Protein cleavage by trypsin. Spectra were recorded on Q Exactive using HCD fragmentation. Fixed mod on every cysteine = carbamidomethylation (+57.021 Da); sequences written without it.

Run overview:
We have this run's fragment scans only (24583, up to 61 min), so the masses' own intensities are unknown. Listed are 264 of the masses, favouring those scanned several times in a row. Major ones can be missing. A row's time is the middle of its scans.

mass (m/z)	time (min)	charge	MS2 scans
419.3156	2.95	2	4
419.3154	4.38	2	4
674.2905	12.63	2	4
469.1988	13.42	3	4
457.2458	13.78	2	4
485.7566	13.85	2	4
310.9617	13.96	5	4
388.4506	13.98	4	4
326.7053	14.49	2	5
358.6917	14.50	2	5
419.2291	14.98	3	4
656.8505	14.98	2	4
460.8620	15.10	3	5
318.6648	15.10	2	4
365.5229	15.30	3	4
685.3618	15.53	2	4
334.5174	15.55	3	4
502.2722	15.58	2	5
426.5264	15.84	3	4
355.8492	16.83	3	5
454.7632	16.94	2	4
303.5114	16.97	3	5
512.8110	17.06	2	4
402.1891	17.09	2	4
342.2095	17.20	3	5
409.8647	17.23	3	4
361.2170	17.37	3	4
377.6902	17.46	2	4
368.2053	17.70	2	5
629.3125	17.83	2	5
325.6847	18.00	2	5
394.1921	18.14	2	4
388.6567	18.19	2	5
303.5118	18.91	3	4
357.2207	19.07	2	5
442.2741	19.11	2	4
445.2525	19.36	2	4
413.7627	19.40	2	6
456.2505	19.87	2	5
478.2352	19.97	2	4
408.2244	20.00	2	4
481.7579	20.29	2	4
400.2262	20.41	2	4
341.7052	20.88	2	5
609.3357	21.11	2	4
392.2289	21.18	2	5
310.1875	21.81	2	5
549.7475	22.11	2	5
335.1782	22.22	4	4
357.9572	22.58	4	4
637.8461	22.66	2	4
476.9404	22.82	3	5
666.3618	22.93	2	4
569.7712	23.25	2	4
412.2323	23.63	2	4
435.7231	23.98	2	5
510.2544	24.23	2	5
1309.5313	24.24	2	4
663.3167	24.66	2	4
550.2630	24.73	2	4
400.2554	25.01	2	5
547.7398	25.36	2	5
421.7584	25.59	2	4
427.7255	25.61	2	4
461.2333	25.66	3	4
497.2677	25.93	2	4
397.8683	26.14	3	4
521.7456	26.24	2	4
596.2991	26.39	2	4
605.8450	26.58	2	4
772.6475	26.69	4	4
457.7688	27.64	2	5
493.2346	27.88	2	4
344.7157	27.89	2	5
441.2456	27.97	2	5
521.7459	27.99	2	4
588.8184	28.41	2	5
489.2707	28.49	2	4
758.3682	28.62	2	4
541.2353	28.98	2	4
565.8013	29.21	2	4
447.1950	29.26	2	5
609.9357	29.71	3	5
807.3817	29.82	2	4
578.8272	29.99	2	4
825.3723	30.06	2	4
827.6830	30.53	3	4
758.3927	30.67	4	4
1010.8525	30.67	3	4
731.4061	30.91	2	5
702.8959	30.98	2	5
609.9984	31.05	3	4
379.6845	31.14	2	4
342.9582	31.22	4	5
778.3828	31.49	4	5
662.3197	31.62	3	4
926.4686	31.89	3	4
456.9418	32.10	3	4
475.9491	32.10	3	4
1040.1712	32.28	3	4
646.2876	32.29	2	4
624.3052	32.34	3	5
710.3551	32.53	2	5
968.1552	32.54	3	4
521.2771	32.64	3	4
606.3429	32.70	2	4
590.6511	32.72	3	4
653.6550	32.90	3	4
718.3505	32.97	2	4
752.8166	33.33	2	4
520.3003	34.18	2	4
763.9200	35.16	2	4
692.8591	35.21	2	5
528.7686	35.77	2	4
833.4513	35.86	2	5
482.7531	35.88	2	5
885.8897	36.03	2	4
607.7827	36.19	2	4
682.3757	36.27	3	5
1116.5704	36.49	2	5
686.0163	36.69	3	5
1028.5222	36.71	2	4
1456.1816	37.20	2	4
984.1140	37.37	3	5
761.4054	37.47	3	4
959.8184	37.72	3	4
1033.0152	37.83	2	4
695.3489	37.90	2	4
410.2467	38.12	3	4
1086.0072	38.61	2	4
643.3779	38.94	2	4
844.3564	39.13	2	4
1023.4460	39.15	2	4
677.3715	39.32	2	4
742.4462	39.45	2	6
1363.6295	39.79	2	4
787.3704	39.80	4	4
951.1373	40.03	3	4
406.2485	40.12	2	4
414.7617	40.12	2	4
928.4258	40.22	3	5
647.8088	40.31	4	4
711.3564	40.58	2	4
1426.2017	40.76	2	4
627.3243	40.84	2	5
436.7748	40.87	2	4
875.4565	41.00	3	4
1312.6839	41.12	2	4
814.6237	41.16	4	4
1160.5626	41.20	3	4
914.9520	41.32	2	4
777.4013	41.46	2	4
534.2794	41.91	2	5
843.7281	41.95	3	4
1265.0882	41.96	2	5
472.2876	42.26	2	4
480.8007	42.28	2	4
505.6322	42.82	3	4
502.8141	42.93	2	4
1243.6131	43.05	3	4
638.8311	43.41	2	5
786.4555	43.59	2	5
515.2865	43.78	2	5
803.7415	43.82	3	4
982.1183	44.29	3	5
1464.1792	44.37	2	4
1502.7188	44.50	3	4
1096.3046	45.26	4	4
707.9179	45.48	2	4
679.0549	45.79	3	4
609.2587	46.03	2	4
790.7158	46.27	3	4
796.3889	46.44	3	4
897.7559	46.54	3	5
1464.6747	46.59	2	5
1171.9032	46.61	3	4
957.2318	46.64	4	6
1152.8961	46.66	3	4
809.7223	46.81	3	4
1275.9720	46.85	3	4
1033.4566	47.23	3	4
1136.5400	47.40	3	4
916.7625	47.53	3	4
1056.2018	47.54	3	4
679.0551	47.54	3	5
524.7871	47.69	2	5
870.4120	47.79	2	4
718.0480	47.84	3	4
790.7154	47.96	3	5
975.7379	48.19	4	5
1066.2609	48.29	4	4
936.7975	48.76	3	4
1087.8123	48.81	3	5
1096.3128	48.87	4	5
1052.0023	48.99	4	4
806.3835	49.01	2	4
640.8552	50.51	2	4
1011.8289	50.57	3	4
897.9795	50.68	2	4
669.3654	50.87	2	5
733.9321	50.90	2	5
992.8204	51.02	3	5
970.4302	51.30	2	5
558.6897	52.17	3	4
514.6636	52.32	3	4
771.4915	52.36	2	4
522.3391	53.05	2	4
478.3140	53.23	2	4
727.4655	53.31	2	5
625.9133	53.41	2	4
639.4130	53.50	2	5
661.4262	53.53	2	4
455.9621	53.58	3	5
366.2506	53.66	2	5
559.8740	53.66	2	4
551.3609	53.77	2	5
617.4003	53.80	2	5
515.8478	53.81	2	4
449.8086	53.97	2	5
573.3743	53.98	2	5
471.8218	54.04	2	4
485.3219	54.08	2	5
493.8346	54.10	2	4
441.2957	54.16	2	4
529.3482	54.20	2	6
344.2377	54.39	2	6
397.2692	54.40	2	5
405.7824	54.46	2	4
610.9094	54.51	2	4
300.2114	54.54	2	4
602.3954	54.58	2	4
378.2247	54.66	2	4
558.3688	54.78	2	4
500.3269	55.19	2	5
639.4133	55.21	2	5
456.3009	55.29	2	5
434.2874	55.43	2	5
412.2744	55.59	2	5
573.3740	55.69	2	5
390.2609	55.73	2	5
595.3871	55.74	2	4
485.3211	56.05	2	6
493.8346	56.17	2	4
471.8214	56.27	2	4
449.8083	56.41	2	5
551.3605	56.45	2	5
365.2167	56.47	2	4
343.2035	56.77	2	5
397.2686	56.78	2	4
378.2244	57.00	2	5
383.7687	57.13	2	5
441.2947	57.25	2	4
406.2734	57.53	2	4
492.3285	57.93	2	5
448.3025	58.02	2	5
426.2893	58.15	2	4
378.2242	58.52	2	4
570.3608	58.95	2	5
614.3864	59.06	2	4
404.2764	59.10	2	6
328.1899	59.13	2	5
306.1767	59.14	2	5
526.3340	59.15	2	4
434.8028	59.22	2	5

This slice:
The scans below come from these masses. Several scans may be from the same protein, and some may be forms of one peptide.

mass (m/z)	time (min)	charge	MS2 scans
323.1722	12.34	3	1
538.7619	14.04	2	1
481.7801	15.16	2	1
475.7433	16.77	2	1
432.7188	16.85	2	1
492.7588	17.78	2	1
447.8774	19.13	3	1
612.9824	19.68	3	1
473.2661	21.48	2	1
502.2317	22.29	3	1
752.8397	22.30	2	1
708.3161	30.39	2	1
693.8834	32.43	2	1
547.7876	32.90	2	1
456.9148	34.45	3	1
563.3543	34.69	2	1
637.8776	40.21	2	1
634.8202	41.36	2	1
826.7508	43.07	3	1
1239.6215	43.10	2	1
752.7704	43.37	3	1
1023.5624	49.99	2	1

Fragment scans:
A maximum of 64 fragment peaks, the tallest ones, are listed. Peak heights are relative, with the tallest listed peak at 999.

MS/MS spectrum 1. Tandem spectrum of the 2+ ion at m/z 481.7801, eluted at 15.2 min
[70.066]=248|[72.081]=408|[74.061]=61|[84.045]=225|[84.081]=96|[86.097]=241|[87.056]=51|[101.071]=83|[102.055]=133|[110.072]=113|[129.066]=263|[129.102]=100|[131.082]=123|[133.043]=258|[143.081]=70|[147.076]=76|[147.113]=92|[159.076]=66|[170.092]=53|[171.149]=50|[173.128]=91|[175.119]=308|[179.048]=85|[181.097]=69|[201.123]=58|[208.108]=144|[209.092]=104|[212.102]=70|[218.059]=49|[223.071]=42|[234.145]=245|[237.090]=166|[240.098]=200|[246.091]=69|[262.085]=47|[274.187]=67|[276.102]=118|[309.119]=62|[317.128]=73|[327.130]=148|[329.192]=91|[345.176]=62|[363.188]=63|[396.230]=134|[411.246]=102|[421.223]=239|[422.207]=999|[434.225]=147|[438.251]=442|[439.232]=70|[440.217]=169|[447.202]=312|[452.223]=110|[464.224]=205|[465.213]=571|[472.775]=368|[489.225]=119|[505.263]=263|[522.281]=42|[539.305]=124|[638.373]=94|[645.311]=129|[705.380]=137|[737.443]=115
Fragment matches: 175.119 [y(1) +R]; 274.187 [y(2) +V]; 411.246 [y(3) +H]; 539.305 [y(4) +Q]; 638.373 [y(5) +V]; 737.443 [y(6) +V]; 522.281 [y(4)-17]; 208.108 [b(2)-18]; 209.092 [b(2)-17]; 101.071 [a(1)]; 472.775 [precursor-18^2]; 70.066 [immonium P]; 72.081 [immonium V]; 84.045 [immonium Q-17]; 110.072 [immonium H]
Hits:
1. QPVVQHVR 99%

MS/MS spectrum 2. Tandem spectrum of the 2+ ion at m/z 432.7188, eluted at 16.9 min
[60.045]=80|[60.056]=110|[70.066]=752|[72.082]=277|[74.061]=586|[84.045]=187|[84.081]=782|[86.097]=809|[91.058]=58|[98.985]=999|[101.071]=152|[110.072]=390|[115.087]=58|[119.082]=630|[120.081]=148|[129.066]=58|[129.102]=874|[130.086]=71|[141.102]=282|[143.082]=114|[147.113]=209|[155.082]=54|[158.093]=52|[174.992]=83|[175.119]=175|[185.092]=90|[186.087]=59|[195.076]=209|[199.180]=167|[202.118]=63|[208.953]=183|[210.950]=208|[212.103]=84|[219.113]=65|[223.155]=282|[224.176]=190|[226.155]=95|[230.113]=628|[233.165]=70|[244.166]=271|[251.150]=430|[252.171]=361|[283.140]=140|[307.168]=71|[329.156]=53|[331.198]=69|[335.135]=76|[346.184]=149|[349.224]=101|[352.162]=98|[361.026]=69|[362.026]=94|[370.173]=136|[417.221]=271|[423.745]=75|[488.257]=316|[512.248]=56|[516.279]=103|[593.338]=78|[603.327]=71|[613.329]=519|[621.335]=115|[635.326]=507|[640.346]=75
Fragment matches: 175.119 [y(1) +R]; 346.184 [y(4) +GGG]; 417.221 [y(5) +A]; 488.257 [y(6) +A]; 635.326 [y(7) +F]; 230.113 [b(2) +TQ]; 158.093 [y(1)-17]; 329.156 [y(4)-17]; 212.103 [b(2)-18]; 74.061 [a(1)]; 202.118 [a(2)]; 186.087 [internal-AGG]; 84.045 [immonium Q-17]; 101.071 [immonium Q]; 120.081 [immonium F]
Hits:
1. TQFAAGGGR 99%

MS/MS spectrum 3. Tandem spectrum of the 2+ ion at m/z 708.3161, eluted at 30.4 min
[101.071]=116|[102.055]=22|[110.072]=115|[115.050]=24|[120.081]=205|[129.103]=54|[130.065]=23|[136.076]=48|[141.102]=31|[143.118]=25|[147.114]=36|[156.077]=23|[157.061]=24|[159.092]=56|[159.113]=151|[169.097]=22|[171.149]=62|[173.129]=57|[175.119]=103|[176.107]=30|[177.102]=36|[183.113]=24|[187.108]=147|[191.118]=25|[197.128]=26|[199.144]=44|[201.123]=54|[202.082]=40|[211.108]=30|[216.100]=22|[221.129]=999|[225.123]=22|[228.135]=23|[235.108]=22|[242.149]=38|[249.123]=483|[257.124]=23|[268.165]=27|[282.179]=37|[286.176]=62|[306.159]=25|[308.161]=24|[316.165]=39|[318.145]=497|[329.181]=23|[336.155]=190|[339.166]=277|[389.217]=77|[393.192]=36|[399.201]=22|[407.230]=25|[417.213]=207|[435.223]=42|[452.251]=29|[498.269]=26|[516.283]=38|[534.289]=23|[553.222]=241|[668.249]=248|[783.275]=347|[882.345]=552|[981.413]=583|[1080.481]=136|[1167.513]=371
Fragment matches: 175.119 [y(1) +R]; 306.159 [y(2) +M]; 393.192 [y(3) +S]; 553.222 [y(4) +C]; 668.249 [y(5) +D]; 783.275 [y(6) +D]; 882.345 [y(7) +V]; 981.413 [y(8) +V]; 1080.481 [y(9) +V]; 1167.513 [y(10) +S]; 249.123 [b(2) +TF]; 336.155 [b(3) +S]; 435.223 [b(4) +V]; 534.289 [b(5) +V]; 318.145 [b(3)-18]; 417.213 [b(4)-18]; 516.283 [b(5)-18]; 221.129 [a(2)]; 308.161 [a(3)]; 407.230 [a(4)]; 159.113 [internal-SV-28]; 169.097 [internal-SV-18]; 171.149 [internal-VV-28]; 187.108 [internal-SV]; 199.144 [internal-VV]; 235.108 [internal-FS]; 268.165 [internal-SVV-18]; 286.176 [internal-SVV]; 120.081 [immonium F]
Hits:
1. TFSVVVDDCSMR 99%

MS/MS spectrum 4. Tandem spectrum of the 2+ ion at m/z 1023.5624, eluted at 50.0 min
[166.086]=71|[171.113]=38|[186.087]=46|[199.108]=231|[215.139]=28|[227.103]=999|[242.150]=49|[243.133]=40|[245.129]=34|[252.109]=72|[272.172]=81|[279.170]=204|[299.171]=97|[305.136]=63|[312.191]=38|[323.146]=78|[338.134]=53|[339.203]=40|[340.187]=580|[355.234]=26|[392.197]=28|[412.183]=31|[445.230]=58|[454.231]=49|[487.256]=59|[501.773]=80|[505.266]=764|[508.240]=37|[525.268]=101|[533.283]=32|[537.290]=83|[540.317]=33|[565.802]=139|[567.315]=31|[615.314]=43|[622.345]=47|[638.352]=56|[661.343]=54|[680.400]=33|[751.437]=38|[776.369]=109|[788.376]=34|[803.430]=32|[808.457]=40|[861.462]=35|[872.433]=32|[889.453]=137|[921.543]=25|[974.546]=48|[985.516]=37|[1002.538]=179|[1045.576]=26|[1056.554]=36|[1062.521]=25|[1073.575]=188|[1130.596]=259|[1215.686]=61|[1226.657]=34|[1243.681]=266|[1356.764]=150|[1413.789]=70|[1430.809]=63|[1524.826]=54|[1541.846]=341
Fragment matches: 166.086 [y(1) +F]; 279.170 [y(2) +L]; 505.266 [y(4) +PE]; 803.430 [y(7) +LGQ]; 252.109 [b(2) +HN]; 323.146 [b(3) +A]; 533.283 [b(5) +PL]; 661.343 [b(6) +Q]; 776.369 [b(7) +D]; 889.453 [b(8) +L]; 1002.538 [b(9) +L]; 501.773 [b(9)^2]; 1073.575 [b(10) +A]; 537.290 [b(10)^2]; 1130.596 [b(11) +G]; 565.802 [b(11)^2]; 1243.681 [b(12) +I]; 622.345 [b(12)^2]; 1356.764 [b(13) +L]; 1413.789 [b(14) +G]; 1541.846 [b(15) +Q]; 487.256 [y(4)-18]; 615.314 [y(5)-18]; 305.136 [b(3)-18]; 872.433 [b(8)-17]; 985.516 [b(9)-17]; 1056.554 [b(10)-17]; 1226.657 [b(12)-17]; 1524.826 [b(15)-17]; 861.462 [a(8)]; 974.546 [a(9)]; 1045.576 [a(10)]; 1215.686 [a(12)]; 171.113 [internal-GI]; 186.087 [internal-NA]; 199.108 [internal-PE-28]; 215.139 [internal-EL-28]; 227.103 [internal-PE]; 242.150 [internal-LQ]; 243.133 [internal-EL]; 299.171 [internal-LGQ]; 339.203 [internal-PLQ]; 340.187 [internal-PEL]; 355.234 [internal-LLAG]; 412.183 [internal-GQPE]; 454.231 [internal-PLQD]; 567.315 [internal-PLQDL]; 680.400 [internal-PLQDLL]
Hits:
1. HNAPLQDLLAGILGQPELF 90%

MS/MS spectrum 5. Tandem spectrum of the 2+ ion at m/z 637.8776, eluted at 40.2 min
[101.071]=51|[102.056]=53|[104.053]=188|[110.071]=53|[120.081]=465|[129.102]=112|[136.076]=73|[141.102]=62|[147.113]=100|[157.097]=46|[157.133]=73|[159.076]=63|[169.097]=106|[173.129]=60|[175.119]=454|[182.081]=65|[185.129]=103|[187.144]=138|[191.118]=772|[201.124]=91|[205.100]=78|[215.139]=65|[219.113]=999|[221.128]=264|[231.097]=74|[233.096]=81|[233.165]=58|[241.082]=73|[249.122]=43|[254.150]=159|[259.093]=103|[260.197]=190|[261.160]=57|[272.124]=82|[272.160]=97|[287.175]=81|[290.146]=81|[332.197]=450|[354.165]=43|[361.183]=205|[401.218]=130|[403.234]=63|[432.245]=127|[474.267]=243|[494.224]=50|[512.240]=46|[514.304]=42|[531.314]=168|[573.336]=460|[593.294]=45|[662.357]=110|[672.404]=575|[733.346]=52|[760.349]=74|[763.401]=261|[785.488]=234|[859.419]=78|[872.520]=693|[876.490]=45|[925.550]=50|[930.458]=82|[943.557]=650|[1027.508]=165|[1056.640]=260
Fragment matches: 175.119 [y(1) +R]; 290.146 [y(2) +D]; 361.183 [y(3) +A]; 474.267 [y(4) +L]; 573.336 [y(5) +V]; 672.404 [y(6) +V]; 785.488 [y(7) +L]; 872.520 [y(8) +S]; 943.557 [y(9) +A]; 1056.640 [y(10) +L]; 219.113 [b(2) +AF]; 332.197 [b(3) +L]; 403.234 [b(4) +A]; 925.550 [y(9)-18]; 191.118 [a(2)]; 157.133 [internal-LA-28]; 159.076 [internal-AS]; 173.129 [internal-SL-28]; 185.129 [internal-LA]; 201.124 [internal-SL]; 233.165 [internal-FL-28]; 254.150 [internal-LAS-18]; 261.160 [internal-FL]; 272.160 [internal-LAS]; 120.081 [immonium F]
Hits:
1. AFLASLVVLADR 99%

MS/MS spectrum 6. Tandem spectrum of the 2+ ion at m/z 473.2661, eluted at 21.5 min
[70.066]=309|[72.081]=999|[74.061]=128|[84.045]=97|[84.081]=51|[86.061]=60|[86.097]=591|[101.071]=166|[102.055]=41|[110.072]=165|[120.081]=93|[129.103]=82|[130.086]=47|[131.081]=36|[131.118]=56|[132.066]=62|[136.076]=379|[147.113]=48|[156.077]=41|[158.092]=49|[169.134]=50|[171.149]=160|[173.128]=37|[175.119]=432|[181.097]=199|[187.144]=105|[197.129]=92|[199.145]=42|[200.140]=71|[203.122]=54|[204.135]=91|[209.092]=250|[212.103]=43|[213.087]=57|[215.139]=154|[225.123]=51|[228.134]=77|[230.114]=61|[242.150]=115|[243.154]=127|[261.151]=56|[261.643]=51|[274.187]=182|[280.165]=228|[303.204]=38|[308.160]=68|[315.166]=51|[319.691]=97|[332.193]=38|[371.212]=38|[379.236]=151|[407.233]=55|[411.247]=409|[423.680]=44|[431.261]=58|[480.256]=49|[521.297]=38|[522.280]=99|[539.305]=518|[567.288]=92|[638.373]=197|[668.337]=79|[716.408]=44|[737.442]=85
Relative to scan 1, this peptide measures about 17.03 Da lighter. Shared peaks include scan 1's y(1), y(2), y(3), y(4), y(5) and y(6).
Fragment matches: 175.119 [y(1) +R]; 274.187 [y(2) +V]; 411.247 [y(3) +H]; 539.305 [y(4) +Q]; 638.373 [y(5) +V]; 319.691 [y(5)^2]; 737.442 [y(6) +V]; 209.092 [b(2) +[Gln->pyro-Glu]-QP]; 308.160 [b(3) +V]; 407.233 [b(4) +V]; 158.092 [y(1)-17]; 521.297 [y(4)-18]; 522.280 [y(4)-17]; 261.643 [y(4)-17^2]; 84.045 [a(1)]; 181.097 [a(2)]; 280.165 [a(3)]; 379.236 [a(4)]; 169.134 [internal-PV-28]; 171.149 [internal-VV-28]; 197.129 [internal-PV]; 199.145 [internal-VV]; 200.140 [internal-VQ-28]; 228.134 [internal-VQ]; 70.066 [immonium P]; 72.081 [immonium V]; 101.071 [immonium Q]; 110.072 [immonium H]
Hits:
1. [Gln->pyro-Glu]-QPVVQHVR 99%

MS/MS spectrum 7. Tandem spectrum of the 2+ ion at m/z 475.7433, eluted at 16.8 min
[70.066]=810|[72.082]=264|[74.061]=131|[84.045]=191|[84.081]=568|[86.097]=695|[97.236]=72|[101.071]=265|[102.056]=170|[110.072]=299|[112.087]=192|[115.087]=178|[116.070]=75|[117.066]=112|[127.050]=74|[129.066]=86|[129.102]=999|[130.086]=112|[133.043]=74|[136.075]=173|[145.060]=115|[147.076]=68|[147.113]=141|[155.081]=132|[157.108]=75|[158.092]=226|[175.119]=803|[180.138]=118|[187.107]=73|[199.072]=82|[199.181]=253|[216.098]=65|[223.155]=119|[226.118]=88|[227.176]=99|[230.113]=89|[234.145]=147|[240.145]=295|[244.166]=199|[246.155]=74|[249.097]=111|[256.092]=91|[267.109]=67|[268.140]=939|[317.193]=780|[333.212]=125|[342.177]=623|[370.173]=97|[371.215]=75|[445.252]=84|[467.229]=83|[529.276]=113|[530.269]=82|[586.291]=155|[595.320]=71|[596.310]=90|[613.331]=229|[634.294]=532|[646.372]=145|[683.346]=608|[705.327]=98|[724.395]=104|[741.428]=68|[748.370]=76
Fragment matches: 175.119 [y(1) +R]; 246.155 [y(2) +A]; 317.193 [y(3) +A]; 529.276 [y(5) +PD]; 586.291 [y(6) +G]; 683.346 [y(7) +P]; 342.177 [y(7)^2]; 268.140 [b(2) +[Gln->pyro-Glu]-QR]; 634.294 [b(6)]; 705.327 [b(7) +A]; 157.108 [y(1)-18]; 158.092 [y(1)-17]; 84.045 [a(1)]; 240.145 [a(2)]; 467.229 [precursor-17^2]; 155.081 [internal-PG]; 70.066 [immonium P]; 101.071 [immonium Q]; 112.087 [immonium R-17]
Hits:
1. [Gln->pyro-Glu]-QRPGPDAAR 98%

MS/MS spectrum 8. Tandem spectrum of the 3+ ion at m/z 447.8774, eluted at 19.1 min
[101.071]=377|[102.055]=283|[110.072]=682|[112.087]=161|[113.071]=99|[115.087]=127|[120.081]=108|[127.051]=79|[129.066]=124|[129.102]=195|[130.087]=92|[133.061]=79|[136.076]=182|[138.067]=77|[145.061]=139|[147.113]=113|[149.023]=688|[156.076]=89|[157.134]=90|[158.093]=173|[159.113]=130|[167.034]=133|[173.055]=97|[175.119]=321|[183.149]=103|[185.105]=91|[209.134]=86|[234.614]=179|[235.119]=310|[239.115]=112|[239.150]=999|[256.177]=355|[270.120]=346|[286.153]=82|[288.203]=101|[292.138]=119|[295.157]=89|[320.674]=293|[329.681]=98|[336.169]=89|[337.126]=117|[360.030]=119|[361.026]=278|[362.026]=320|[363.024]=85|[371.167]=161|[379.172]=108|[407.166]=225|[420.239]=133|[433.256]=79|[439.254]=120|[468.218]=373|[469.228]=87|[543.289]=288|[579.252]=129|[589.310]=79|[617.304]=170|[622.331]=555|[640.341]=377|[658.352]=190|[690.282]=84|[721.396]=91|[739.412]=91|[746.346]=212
Fragment matches: 133.061 [y(1) +N]; 270.120 [y(2) +H]; 371.167 [y(3) +T]; 468.218 [y(4) +P]; 234.614 [y(4)^2]; 173.055 [b(2) +DG]; 407.166 [b(4) +PH]; 617.304 [b(6) +PI]; 746.346 [b(7) +E]; 127.051 [y(2)-17^2]; 579.252 [y(5)-17]; 145.061 [a(2)]; 379.172 [a(4)]; 589.310 [a(6)]; 292.138 [internal-GPH]; 336.169 [internal-PTH]; 101.071 [immonium Q]; 102.055 [immonium E]; 110.072 [immonium H]
Hits:
1. DGPHPIEQPTHN 99%

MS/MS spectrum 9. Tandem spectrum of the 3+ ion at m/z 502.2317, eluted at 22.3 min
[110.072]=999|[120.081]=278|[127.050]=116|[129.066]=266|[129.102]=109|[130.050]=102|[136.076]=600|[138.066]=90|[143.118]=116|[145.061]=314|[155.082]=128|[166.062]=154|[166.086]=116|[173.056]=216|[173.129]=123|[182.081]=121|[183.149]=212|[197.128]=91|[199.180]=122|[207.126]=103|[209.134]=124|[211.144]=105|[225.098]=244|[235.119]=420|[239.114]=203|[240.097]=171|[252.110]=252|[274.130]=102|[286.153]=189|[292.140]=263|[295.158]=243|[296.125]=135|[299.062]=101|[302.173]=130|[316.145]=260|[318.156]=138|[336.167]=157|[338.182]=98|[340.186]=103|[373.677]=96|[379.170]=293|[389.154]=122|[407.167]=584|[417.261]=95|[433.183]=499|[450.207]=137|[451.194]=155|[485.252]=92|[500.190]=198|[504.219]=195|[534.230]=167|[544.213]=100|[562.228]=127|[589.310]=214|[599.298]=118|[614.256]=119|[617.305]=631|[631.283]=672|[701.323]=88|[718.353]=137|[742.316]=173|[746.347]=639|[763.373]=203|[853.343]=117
Against scan 8, this peptide measures about 163.06 Da heavier. Shared peaks include scan 8's b(2), b(4), b(6) and b(7). Shifted by that mass, divided by the ion's charge: scan 8's y(1) to 296.125 (y(2) here), y(2) to 433.183 (y(3) here), y(3) to 534.230 (y(4) here), y(4) to 631.283 (y(5) here), y(4)^2 to 316.145 (y(5)^2 here).
Fragment matches: 182.081 [y(1) +Y]; 296.125 [y(2) +N]; 433.183 [y(3) +H]; 534.230 [y(4) +T]; 631.283 [y(5) +P]; 316.145 [y(5)^2]; 173.056 [b(2) +DG]; 407.167 [b(4) +PH]; 504.219 [b(5) +P]; 617.305 [b(6) +I]; 746.347 [b(7) +E]; 373.677 [b(7)^2]; 614.256 [y(5)-17]; 742.316 [y(6)-17]; 389.154 [b(4)-18]; 599.298 [b(6)-18]; 145.061 [a(2)]; 379.170 [a(4)]; 589.310 [a(6)]; 718.353 [a(7)]; 155.082 [internal-GP]; 183.149 [internal-PI-28]; 211.144 [internal-PI]; 235.119 [internal-PH]; 239.114 [internal-TH]; 252.110 [internal-HN]; 292.140 [internal-GPH]; 318.156 [internal-PTH-18]; 336.167 [internal-PTH]; 340.186 [internal-PIE]; 450.207 [internal-PTHN]; 110.072 [immonium H]; 136.076 [immonium Y]
Hits:
1. DGPHPIEQPTHNY 99%

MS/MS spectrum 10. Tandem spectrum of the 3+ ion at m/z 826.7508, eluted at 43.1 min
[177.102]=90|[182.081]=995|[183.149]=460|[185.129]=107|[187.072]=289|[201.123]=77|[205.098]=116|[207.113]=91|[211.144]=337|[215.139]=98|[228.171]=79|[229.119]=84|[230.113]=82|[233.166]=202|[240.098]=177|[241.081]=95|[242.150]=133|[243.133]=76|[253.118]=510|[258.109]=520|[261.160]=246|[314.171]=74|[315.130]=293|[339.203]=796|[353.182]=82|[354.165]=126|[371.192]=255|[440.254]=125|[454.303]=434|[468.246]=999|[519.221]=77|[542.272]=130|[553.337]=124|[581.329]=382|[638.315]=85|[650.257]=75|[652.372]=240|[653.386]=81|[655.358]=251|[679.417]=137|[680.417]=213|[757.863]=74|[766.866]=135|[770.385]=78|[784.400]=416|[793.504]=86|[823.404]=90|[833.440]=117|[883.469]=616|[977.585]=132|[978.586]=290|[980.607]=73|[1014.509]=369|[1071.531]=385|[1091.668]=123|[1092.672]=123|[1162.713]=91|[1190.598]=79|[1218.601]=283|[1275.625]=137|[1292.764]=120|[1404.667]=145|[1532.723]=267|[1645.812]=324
Fragment matches: 182.081 [y(1) +Y]; 253.118 [y(2) +A]; 833.440 [y(7)]; 542.272 [b(4)]; 655.358 [b(5) +L]; 784.400 [b(6) +E]; 883.469 [b(7) +V]; 1014.509 [b(8) +M]; 1071.531 [b(9) +G]; 1218.601 [b(10) +F]; 1275.625 [b(11) +G]; 638.315 [b(11)^2]; 1404.667 [b(12) +E]; 1532.723 [b(13) +Q]; 766.866 [b(13)^2]; 1645.812 [b(14) +I]; 823.404 [b(14)^2]; 757.863 [b(13)-18^2]; 1190.598 [a(10)]; 314.171 [internal-ELA]; 315.130 [internal-GEQ]; 339.203 [internal-QIP]; 353.182 [internal-EQI-18]; 371.192 [internal-EQI]; 468.246 [internal-EQIP]; 581.329 [internal-PIQEL]; 652.372 [internal-PIQELA]
Hits:
1. LYQHLEVMGFGEQIPIQELAY 99%

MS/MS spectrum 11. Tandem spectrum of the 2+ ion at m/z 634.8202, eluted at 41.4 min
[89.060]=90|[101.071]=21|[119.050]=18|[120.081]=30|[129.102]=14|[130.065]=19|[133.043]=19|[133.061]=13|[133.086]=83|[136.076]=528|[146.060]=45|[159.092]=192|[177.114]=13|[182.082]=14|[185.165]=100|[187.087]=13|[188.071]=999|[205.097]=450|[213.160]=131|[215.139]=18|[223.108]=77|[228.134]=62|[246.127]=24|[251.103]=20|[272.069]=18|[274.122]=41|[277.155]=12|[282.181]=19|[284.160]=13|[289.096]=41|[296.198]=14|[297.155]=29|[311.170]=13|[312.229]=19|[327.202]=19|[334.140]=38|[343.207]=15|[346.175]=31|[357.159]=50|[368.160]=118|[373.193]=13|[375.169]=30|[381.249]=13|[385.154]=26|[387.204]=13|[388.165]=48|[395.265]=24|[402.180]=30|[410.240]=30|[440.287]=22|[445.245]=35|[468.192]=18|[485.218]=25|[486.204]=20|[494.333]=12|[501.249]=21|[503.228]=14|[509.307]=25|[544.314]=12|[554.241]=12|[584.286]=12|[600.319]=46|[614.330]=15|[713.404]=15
Fragment matches: 205.097 [y(1) +W]; 368.160 [y(2) +Y]; 213.160 [b(2) +LV]; 312.229 [b(3) +V]; 440.287 [b(4) +Q]; 600.319 [b(5) +C]; 713.404 [b(6) +I]; 187.087 [y(1)-18]; 185.165 [a(2)]; 215.139 [internal-IT]; 223.108 [internal-SY-28]; 228.134 [internal-VQ]; 246.127 [internal-CI-28]; 251.103 [internal-SY]; 274.122 [internal-CI]; 289.096 [internal-QC]; 327.202 [internal-VVQ]; 357.159 [internal-CIT-18]; 375.169 [internal-CIT]; 388.165 [internal-VQC]; 402.180 [internal-QCI]; 501.249 [internal-VQCI]; 503.228 [internal-QCIT]; 101.071 [immonium Q]; 133.043 [immonium C(cam)]; 136.076 [immonium Y]; 159.092 [immonium W]
Hits:
1. LVVQCITSYW 99%

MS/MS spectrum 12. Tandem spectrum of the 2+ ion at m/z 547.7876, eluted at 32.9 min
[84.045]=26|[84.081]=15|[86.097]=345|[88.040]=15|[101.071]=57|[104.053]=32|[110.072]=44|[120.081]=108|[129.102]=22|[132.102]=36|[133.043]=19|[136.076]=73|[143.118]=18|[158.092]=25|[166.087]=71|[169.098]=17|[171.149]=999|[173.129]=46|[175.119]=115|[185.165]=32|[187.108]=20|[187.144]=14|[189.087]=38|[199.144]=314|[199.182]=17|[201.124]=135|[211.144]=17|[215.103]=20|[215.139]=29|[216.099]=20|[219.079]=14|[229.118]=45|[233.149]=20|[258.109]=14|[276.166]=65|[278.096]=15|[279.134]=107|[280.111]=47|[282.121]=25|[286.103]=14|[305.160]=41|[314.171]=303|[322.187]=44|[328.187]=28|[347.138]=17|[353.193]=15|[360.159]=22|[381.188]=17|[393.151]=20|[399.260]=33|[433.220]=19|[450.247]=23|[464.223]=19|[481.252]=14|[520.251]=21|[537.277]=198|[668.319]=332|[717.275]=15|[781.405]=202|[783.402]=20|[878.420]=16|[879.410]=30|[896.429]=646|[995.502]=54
Fragment matches: 175.119 [y(1) +R]; 322.187 [y(2) +F]; 450.247 [y(3) +Q]; 537.277 [y(4) +S]; 668.319 [y(5) +M]; 781.405 [y(6) +I]; 896.429 [y(7) +D]; 995.502 [y(8) +V]; 199.144 [b(2) +VV]; 314.171 [b(3) +D]; 158.092 [y(1)-17]; 305.160 [y(2)-17]; 433.220 [y(3)-17]; 520.251 [y(4)-17]; 878.420 [y(7)-18]; 879.410 [y(7)-17]; 171.149 [a(2)]; 187.108 [internal-VD-28]; 201.124 [internal-DI-28]; 215.103 [internal-VD]; 216.099 [internal-SQ]; 219.079 [internal-MS]; 229.118 [internal-DI]; 328.187 [internal-VDI]; 347.138 [internal-MSQ]; 360.159 [internal-DIM]; 84.045 [immonium Q-17]; 86.097 [immonium L/I]; 88.040 [immonium D]; 101.071 [immonium Q]; 104.053 [immonium M]; 120.081 [immonium F]
Hits:
1. VVDIMSQFR 99%

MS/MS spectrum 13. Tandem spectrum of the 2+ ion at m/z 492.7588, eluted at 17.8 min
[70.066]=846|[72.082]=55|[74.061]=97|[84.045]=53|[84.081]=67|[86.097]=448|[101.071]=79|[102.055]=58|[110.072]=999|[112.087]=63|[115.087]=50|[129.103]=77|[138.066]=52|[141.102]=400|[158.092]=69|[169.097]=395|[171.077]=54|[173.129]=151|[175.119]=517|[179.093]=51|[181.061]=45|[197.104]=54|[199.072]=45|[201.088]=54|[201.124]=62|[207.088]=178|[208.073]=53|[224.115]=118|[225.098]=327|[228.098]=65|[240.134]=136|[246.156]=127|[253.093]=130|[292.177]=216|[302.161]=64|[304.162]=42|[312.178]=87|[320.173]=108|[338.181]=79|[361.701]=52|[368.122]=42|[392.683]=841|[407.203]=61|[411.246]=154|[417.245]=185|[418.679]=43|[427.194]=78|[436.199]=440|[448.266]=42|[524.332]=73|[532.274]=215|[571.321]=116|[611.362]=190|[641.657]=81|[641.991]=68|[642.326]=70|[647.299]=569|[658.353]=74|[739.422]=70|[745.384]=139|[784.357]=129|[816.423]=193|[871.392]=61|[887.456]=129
Fragment matches: 175.119 [y(1) +R]; 246.156 [y(2) +A]; 571.321 [y(5) +PVE]; 658.353 [y(6) +S]; 745.384 [y(7) +S]; 816.423 [y(8) +A]; 887.456 [y(9) +A]; 169.097 [b(2) +PA]; 240.134 [b(3) +A]; 158.092 [y(1)-17]; 141.102 [a(2)]; 70.066 [immonium P]; 72.082 [immonium V]; 84.045 [immonium E-18]; 102.055 [immonium E]; 112.087 [immonium R-17]
Hits:
1. PAASSPVEAR 99%

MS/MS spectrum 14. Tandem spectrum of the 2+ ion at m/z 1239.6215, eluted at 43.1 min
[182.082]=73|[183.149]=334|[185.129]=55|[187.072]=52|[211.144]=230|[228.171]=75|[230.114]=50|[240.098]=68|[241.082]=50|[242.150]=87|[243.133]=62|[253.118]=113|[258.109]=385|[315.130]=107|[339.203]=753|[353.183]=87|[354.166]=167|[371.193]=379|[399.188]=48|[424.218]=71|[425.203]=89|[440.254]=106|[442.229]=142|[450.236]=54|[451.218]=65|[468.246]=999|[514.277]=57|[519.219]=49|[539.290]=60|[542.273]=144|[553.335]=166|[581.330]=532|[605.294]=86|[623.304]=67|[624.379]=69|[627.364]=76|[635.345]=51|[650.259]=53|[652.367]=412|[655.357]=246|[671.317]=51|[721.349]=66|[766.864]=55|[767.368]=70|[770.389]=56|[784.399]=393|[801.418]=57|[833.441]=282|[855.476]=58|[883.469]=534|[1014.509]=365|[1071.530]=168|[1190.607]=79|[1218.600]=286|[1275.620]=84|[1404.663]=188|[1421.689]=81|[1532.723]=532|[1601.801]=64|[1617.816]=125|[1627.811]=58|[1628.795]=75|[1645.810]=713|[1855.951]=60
Same neutral mass as scan 10, in a different charge state and at about the same time. Recurring here: that scan's b(11), b(12), b(13), b(13)^2, b(14), y(1), y(2) and y(7).
Fragment matches: 182.082 [y(1) +Y]; 253.118 [y(2) +A]; 623.304 [y(5) +QEL]; 833.441 [y(7) +PI]; 542.273 [b(4)]; 655.357 [b(5) +L]; 784.399 [b(6) +E]; 883.469 [b(7) +V]; 1014.509 [b(8) +M]; 1071.530 [b(9) +G]; 1218.600 [b(10) +F]; 1275.620 [b(11) +G]; 1404.663 [b(12) +E]; 1532.723 [b(13) +Q]; 766.864 [b(13)^2]; 1645.810 [b(14) +I]; 1855.951 [b(16) +PI]; 605.294 [y(5)-18]; 767.368 [b(6)-17]; 514.277 [a(4)]; 627.364 [a(5)]; 855.476 [a(7)]; 1190.607 [a(10)]; 1617.816 [a(14)]; 183.149 [internal-IP-28]; 185.129 [internal-LA]; 187.072 [internal-GE]; 211.144 [internal-IP]; 230.114 [internal-EQ-28]; 240.098 [internal-EQ-18]; 242.150 [internal-QI]; 243.133 [internal-LE]; 258.109 [internal-EQ]; 315.130 [internal-GEQ]; 339.203 [internal-QIP]; 353.183 [internal-EQI-18]; 371.193 [internal-EQI]; 442.229 [internal-QELA]; 468.246 [internal-EQIP]; 581.330 [internal-PIQEL]; 652.367 [internal-PIQELA]
Hits:
1. LYQHLEVMGFGEQIPIQELAY 99%

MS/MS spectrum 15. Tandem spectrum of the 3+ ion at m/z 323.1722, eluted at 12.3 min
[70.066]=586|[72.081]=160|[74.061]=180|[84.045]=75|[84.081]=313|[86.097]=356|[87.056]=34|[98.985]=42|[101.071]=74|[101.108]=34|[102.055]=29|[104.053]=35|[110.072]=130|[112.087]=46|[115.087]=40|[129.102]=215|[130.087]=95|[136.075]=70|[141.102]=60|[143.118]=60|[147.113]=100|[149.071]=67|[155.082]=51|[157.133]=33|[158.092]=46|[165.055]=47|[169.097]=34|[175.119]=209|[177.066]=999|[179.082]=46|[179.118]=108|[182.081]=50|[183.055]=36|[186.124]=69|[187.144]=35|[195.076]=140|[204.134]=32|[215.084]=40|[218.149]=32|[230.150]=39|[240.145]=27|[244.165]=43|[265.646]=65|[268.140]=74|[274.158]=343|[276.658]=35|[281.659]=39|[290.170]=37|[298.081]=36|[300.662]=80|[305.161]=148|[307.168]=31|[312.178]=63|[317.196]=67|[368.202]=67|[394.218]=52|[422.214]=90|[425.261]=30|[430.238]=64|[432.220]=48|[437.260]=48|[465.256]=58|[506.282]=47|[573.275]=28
Fragment matches: 175.119 [y(1) +R]; 317.196 [y(3) +AA]; 432.220 [y(4) +D]; 158.092 [y(1)-17]; 268.140 [b(2)-17]; 422.214 [b(4)-17]; 101.071 [a(1)]; 70.066 [immonium P]; 84.045 [immonium Q-17]; 112.087 [immonium R-17]
Hits:
1. QRPGPDAAR 45%

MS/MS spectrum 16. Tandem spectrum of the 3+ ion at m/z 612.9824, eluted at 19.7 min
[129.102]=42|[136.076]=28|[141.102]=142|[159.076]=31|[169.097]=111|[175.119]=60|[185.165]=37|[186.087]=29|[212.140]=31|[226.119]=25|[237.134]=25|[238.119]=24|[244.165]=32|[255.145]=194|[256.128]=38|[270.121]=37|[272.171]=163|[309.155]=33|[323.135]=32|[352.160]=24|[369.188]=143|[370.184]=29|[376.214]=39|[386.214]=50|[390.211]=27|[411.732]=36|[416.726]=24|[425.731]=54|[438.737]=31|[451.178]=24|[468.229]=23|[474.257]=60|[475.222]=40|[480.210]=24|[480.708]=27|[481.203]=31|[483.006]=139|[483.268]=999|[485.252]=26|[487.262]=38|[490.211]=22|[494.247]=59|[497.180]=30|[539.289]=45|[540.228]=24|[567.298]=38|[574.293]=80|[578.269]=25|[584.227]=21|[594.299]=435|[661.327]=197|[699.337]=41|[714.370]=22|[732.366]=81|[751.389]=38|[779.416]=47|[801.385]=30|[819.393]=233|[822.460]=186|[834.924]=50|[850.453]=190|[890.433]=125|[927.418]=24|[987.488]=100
Fragment matches: 175.119 [y(1) +R]; 272.171 [y(2) +P]; 386.214 [y(3) +N]; 487.262 [y(4) +T]; 574.293 [y(5) +S]; 661.327 [y(6) +S]; 732.366 [y(7) +A]; 819.393 [y(8) +S]; 890.433 [y(9) +A]; 987.488 [y(10) +P]; 494.247 [y(10)^2]; 834.924 [y(16)^2]; 169.097 [b(2) +AP]; 567.298 [b(5) +QNR]; 751.389 [b(7) +PS]; 850.453 [b(8) +V]; 425.731 [b(8)^2]; 474.257 [b(9)^2 +P]; 255.145 [y(2)-17]; 369.188 [y(3)-17]; 801.385 [y(8)-18]; 416.726 [b(8)-18^2]; 141.102 [a(2)]; 822.460 [a(8)]; 159.076 [internal-AS]; 226.119 [internal-PQ]; 238.119 [internal-PAS-18]; 256.128 [internal-PAS]
Hits:
1. APQNRPSVPASASSTNPR 99%

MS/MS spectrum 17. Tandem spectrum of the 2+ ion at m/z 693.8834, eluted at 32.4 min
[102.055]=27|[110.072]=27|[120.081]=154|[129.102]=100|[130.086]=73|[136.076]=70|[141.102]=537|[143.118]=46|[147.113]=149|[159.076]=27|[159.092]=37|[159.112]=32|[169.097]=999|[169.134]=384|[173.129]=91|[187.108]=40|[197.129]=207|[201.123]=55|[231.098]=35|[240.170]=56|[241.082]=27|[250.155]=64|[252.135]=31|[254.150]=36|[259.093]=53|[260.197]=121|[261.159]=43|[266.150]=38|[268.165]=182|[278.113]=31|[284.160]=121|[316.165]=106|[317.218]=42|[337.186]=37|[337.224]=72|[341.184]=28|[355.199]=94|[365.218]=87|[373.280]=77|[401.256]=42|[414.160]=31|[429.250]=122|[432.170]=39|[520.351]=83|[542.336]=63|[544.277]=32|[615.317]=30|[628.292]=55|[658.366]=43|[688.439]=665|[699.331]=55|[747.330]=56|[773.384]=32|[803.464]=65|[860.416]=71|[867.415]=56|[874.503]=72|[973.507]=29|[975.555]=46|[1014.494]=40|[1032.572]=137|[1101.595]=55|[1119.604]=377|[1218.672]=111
Fragment matches: 147.113 [y(1) +K]; 260.197 [y(2) +L]; 373.280 [y(3) +L]; 520.351 [y(4) +F]; 688.439 [y(6) +PA]; 803.464 [y(7) +D]; 874.503 [y(8) +A]; 975.555 [y(9) +T]; 1032.572 [y(10) +G]; 1119.604 [y(11) +S]; 1218.672 [y(12) +V]; 658.366 [y(13)^2 +P]; 169.097 [b(2) +AP]; 268.165 [b(3) +V]; 355.199 [b(4) +S]; 699.331 [b(8)]; 867.415 [b(10) +PA]; 1014.494 [b(11) +F]; 129.102 [y(1)-18]; 130.086 [y(1)-17]; 1101.595 [y(11)-18]; 250.155 [b(3)-18]; 337.186 [b(4)-18]; 141.102 [a(2)]; 240.170 [a(3)]; 159.076 [internal-GT]; 159.112 [internal-VS-28]; 169.134 [internal-PV-28]; 187.108 [internal-VS]; 197.129 [internal-PV]; 261.159 [internal-FL]; 266.150 [internal-PVS-18]; 284.160 [internal-PVS]; 316.165 [internal-PAF]; 341.184 [internal-PVSG]; 429.250 [internal-PAFL]; 542.336 [internal-PAFLL]; 120.081 [immonium F]
Hits:
1. APVSGTADPAFLLK 99%

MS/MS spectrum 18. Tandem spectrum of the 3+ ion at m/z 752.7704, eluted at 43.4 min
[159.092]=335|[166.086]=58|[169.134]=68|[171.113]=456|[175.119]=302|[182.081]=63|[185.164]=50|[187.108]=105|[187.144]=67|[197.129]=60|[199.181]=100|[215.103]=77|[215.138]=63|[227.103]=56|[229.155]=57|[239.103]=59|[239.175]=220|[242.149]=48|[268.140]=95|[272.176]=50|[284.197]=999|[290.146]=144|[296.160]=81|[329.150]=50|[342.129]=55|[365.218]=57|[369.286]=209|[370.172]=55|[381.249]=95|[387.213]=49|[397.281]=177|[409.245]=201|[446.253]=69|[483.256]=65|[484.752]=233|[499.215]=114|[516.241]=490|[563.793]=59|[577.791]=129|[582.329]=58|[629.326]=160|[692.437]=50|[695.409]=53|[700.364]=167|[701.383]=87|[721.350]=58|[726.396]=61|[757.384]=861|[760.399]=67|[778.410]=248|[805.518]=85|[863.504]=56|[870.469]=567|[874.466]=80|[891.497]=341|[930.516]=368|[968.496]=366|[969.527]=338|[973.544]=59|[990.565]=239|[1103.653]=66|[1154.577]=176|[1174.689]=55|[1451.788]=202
Fragment matches: 175.119 [y(1) +R]; 290.146 [y(2) +D]; 516.241 [y(4) +PE]; 629.326 [y(5) +L]; 700.364 [y(6) +A]; 757.384 [y(7) +G]; 870.469 [y(8) +L]; 1451.788 [y(14)]; 726.396 [y(14)^2]; 930.516 [y(18)^2]; 171.113 [b(2) +VA]; 284.197 [b(3) +L]; 397.281 [b(4) +I]; 692.437 [b(7) +PPT]; 805.518 [b(8) +L]; 1174.689 [b(12)]; 499.215 [y(4)-17]; 369.286 [a(4)]; 187.144 [internal-TL-28]; 197.129 [internal-TL-18]; 215.138 [internal-TL]; 227.103 [internal-PE]; 242.149 [internal-LGA]; 296.160 [internal-PPT]; 342.129 [internal-PED]; 370.172 [internal-PGTN]; 409.245 [internal-IPPT]; 483.256 [internal-PGTNI]; 582.329 [internal-PGTNIV]
Hits:
1. VALIPPTLPGTNIVLGALPEDR 99%

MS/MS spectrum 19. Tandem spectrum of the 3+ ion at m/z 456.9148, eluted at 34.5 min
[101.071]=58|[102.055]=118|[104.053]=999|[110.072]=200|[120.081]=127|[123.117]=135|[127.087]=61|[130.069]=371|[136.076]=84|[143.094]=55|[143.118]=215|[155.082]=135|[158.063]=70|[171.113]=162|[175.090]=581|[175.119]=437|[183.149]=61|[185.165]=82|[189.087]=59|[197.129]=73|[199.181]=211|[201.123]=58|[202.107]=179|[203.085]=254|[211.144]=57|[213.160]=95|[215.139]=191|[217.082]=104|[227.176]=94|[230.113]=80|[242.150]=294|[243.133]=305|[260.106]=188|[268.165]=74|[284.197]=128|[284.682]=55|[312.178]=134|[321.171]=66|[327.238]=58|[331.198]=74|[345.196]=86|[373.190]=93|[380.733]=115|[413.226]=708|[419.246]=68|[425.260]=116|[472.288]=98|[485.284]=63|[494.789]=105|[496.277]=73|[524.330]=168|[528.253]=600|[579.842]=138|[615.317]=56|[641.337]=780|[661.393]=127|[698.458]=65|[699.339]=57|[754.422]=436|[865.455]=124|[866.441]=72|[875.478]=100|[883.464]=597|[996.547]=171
Fragment matches: 175.119 [y(1) +R]; 312.178 [y(2) +H]; 413.226 [y(3) +T]; 528.253 [y(4) +D]; 641.337 [y(5) +L]; 321.171 [y(5)^2]; 754.422 [y(6) +I]; 883.464 [y(7) +E]; 996.547 [y(8) +I]; 203.085 [b(2) +MA]; 260.106 [b(3) +G]; 373.190 [b(4) +L]; 615.317 [b(6) +IE]; 865.455 [y(7)-18]; 866.441 [y(7)-17]; 175.090 [a(2)]; 345.196 [a(4)]; 143.118 [internal-GL-28]; 171.113 [internal-GL]; 189.087 [internal-DT-28]; 199.181 [internal-LI-28]; 215.139 [internal-IE-28]; 217.082 [internal-DT]; 227.176 [internal-LI]; 242.150 [internal-AGL]; 243.133 [internal-IE]; 284.197 [internal-GLI]; 102.055 [immonium E]; 104.053 [immonium M]; 110.072 [immonium H]
Hits:
1. MAGLIEILDTHR 99%

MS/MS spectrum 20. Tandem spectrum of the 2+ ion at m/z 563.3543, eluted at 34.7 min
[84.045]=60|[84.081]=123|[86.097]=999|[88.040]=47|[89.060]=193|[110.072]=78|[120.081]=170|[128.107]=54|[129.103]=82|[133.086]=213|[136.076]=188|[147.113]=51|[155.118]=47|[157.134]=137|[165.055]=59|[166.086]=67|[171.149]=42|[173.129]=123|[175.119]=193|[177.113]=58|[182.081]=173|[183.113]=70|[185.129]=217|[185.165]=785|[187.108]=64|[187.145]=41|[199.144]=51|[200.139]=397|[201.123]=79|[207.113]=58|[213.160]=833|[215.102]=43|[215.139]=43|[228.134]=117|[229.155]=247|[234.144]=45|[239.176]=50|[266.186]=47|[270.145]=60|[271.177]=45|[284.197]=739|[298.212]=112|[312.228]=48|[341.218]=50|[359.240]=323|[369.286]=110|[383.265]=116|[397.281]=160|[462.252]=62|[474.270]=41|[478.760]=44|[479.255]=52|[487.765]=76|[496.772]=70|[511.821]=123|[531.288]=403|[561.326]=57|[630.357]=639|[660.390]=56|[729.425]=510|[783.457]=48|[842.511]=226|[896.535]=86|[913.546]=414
Fragment matches: 175.119 [y(1) +R]; 359.240 [y(3) +AL]; 474.270 [y(4) +D]; 531.288 [y(5) +G]; 630.357 [y(6) +V]; 729.425 [y(7) +V]; 842.511 [y(8) +L]; 913.546 [y(9) +A]; 213.160 [b(2) +VL]; 284.197 [b(3) +A]; 397.281 [b(4) +L]; 271.177 [y(2)-17]; 266.186 [b(3)-18]; 185.165 [a(2)]; 369.286 [a(4)]; 157.134 [internal-LA-28]; 171.149 [internal-VV-28]; 185.129 [internal-LA]; 199.144 [internal-VV]; 298.212 [internal-LAL]; 312.228 [internal-LVV]; 383.265 [internal-ALVV]; 86.097 [immonium L/I]; 88.040 [immonium D]
Hits:
1. VLALVVGDALR 99%

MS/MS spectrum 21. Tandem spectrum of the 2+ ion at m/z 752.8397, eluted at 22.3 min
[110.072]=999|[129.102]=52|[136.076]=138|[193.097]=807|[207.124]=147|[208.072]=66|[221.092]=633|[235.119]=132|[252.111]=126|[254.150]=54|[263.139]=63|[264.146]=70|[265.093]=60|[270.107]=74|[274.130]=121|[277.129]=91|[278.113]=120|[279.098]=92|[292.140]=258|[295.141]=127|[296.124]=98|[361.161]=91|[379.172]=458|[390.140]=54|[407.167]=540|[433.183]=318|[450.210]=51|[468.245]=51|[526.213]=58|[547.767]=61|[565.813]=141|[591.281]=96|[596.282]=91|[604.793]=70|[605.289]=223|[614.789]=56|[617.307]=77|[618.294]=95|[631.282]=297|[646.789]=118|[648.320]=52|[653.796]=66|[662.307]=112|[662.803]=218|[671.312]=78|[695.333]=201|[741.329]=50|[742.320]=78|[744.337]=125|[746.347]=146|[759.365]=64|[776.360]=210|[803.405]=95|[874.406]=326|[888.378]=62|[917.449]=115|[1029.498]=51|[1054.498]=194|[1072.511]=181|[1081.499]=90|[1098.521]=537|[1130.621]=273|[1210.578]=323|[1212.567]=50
The same neutral mass as scan 9, in a different charge state and at about the same time. Shared peaks include scan 9's b(4), b(6), b(7), y(2), y(3) and y(5).
Fragment matches: 296.124 [y(2) +NY]; 433.183 [y(3) +H]; 631.282 [y(5) +PT]; 888.378 [y(7) +EQ]; 1098.521 [y(9) +PI]; 618.294 [y(10)^2 +H]; 695.333 [y(12)^2 +GP]; 270.107 [b(3) +DGP]; 407.167 [b(4) +H]; 617.307 [b(6) +PI]; 746.347 [b(7) +E]; 874.406 [b(8) +Q]; 1072.511 [b(10) +PT]; 605.289 [b(11)^2 +H]; 662.307 [b(12)^2 +N]; 278.113 [y(2)-18]; 279.098 [y(2)-17]; 741.329 [y(6)-18]; 742.320 [y(6)-17]; 1081.499 [y(9)-17]; 1054.498 [b(10)-18]; 596.282 [b(11)-18^2]; 653.796 [b(12)-17^2]; 379.172 [a(4)]; 744.337 [precursor-17^2]; 207.124 [internal-PH-28]; 235.119 [internal-PH]; 252.111 [internal-HN]; 292.140 [internal-GPH]; 450.210 [internal-PTHN]; 468.245 [internal-PIEQ]; 110.072 [immonium H]; 136.076 [immonium Y]
Hits:
1. DGPHPIEQPTHNY 90%

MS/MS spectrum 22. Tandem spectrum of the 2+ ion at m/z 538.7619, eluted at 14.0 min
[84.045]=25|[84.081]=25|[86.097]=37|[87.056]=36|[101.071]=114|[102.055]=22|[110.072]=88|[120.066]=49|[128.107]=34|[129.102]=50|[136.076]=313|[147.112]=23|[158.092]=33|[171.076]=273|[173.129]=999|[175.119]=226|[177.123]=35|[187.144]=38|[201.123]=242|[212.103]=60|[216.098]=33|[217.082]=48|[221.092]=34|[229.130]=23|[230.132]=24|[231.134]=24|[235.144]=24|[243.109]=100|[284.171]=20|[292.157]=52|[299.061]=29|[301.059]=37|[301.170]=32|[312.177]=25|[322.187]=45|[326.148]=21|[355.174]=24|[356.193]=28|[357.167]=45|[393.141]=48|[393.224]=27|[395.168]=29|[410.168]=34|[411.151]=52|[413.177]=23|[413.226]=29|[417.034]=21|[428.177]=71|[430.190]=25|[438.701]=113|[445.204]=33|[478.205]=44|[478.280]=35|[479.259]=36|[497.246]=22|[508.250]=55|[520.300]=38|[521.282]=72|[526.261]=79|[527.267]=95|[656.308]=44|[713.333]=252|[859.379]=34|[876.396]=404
Fragment matches: 175.119 [y(1) +R]; 312.177 [y(2) +H]; 413.226 [y(3) +T]; 527.267 [y(4) +N]; 656.308 [y(5) +E]; 713.333 [y(6) +G]; 357.167 [y(6)^2]; 876.396 [y(7) +Y]; 438.701 [y(7)^2]; 201.123 [b(2) +TV]; 158.092 [y(1)-17]; 859.379 [y(7)-17]; 430.190 [y(7)-17^2]; 173.129 [a(2)]; 216.098 [internal-NT]; 221.092 [internal-YG]; 84.045 [immonium E-18]; 87.056 [immonium N]; 102.055 [immonium E]; 110.072 [immonium H]; 136.076 [immonium Y]
Hits:
1. TVYGENTHR 99%

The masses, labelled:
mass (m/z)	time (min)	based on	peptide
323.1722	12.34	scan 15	QRPGPDAAR (only a guess)
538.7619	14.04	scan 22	TVYGENTHR
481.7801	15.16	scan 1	QPVVQHVR
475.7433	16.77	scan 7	[Gln->pyro-Glu]-QRPGPDAAR
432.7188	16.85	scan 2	TQFAAGGGR
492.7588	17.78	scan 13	PAASSPVEAR
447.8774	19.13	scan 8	DGPHPIEQPTHN
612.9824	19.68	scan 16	APQNRPSVPASASSTNPR
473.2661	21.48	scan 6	[Gln->pyro-Glu]-QPVVQHVR
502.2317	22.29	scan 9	DGPHPIEQPTHNY
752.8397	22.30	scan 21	DGPHPIEQPTHNY
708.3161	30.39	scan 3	TFSVVVDDCSMR
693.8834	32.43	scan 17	APVSGTADPAFLLK
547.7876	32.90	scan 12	VVDIMSQFR
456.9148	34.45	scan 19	MAGLIEILDTHR
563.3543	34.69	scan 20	VLALVVGDALR
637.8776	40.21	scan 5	AFLASLVVLADR
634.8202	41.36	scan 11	LVVQCITSYW
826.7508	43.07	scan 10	LYQHLEVMGFGEQIPIQELAY
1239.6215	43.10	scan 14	LYQHLEVMGFGEQIPIQELAY
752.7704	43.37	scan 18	VALIPPTLPGTNIVLGALPEDR
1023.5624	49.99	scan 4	HNAPLQDLLAGILGQPELF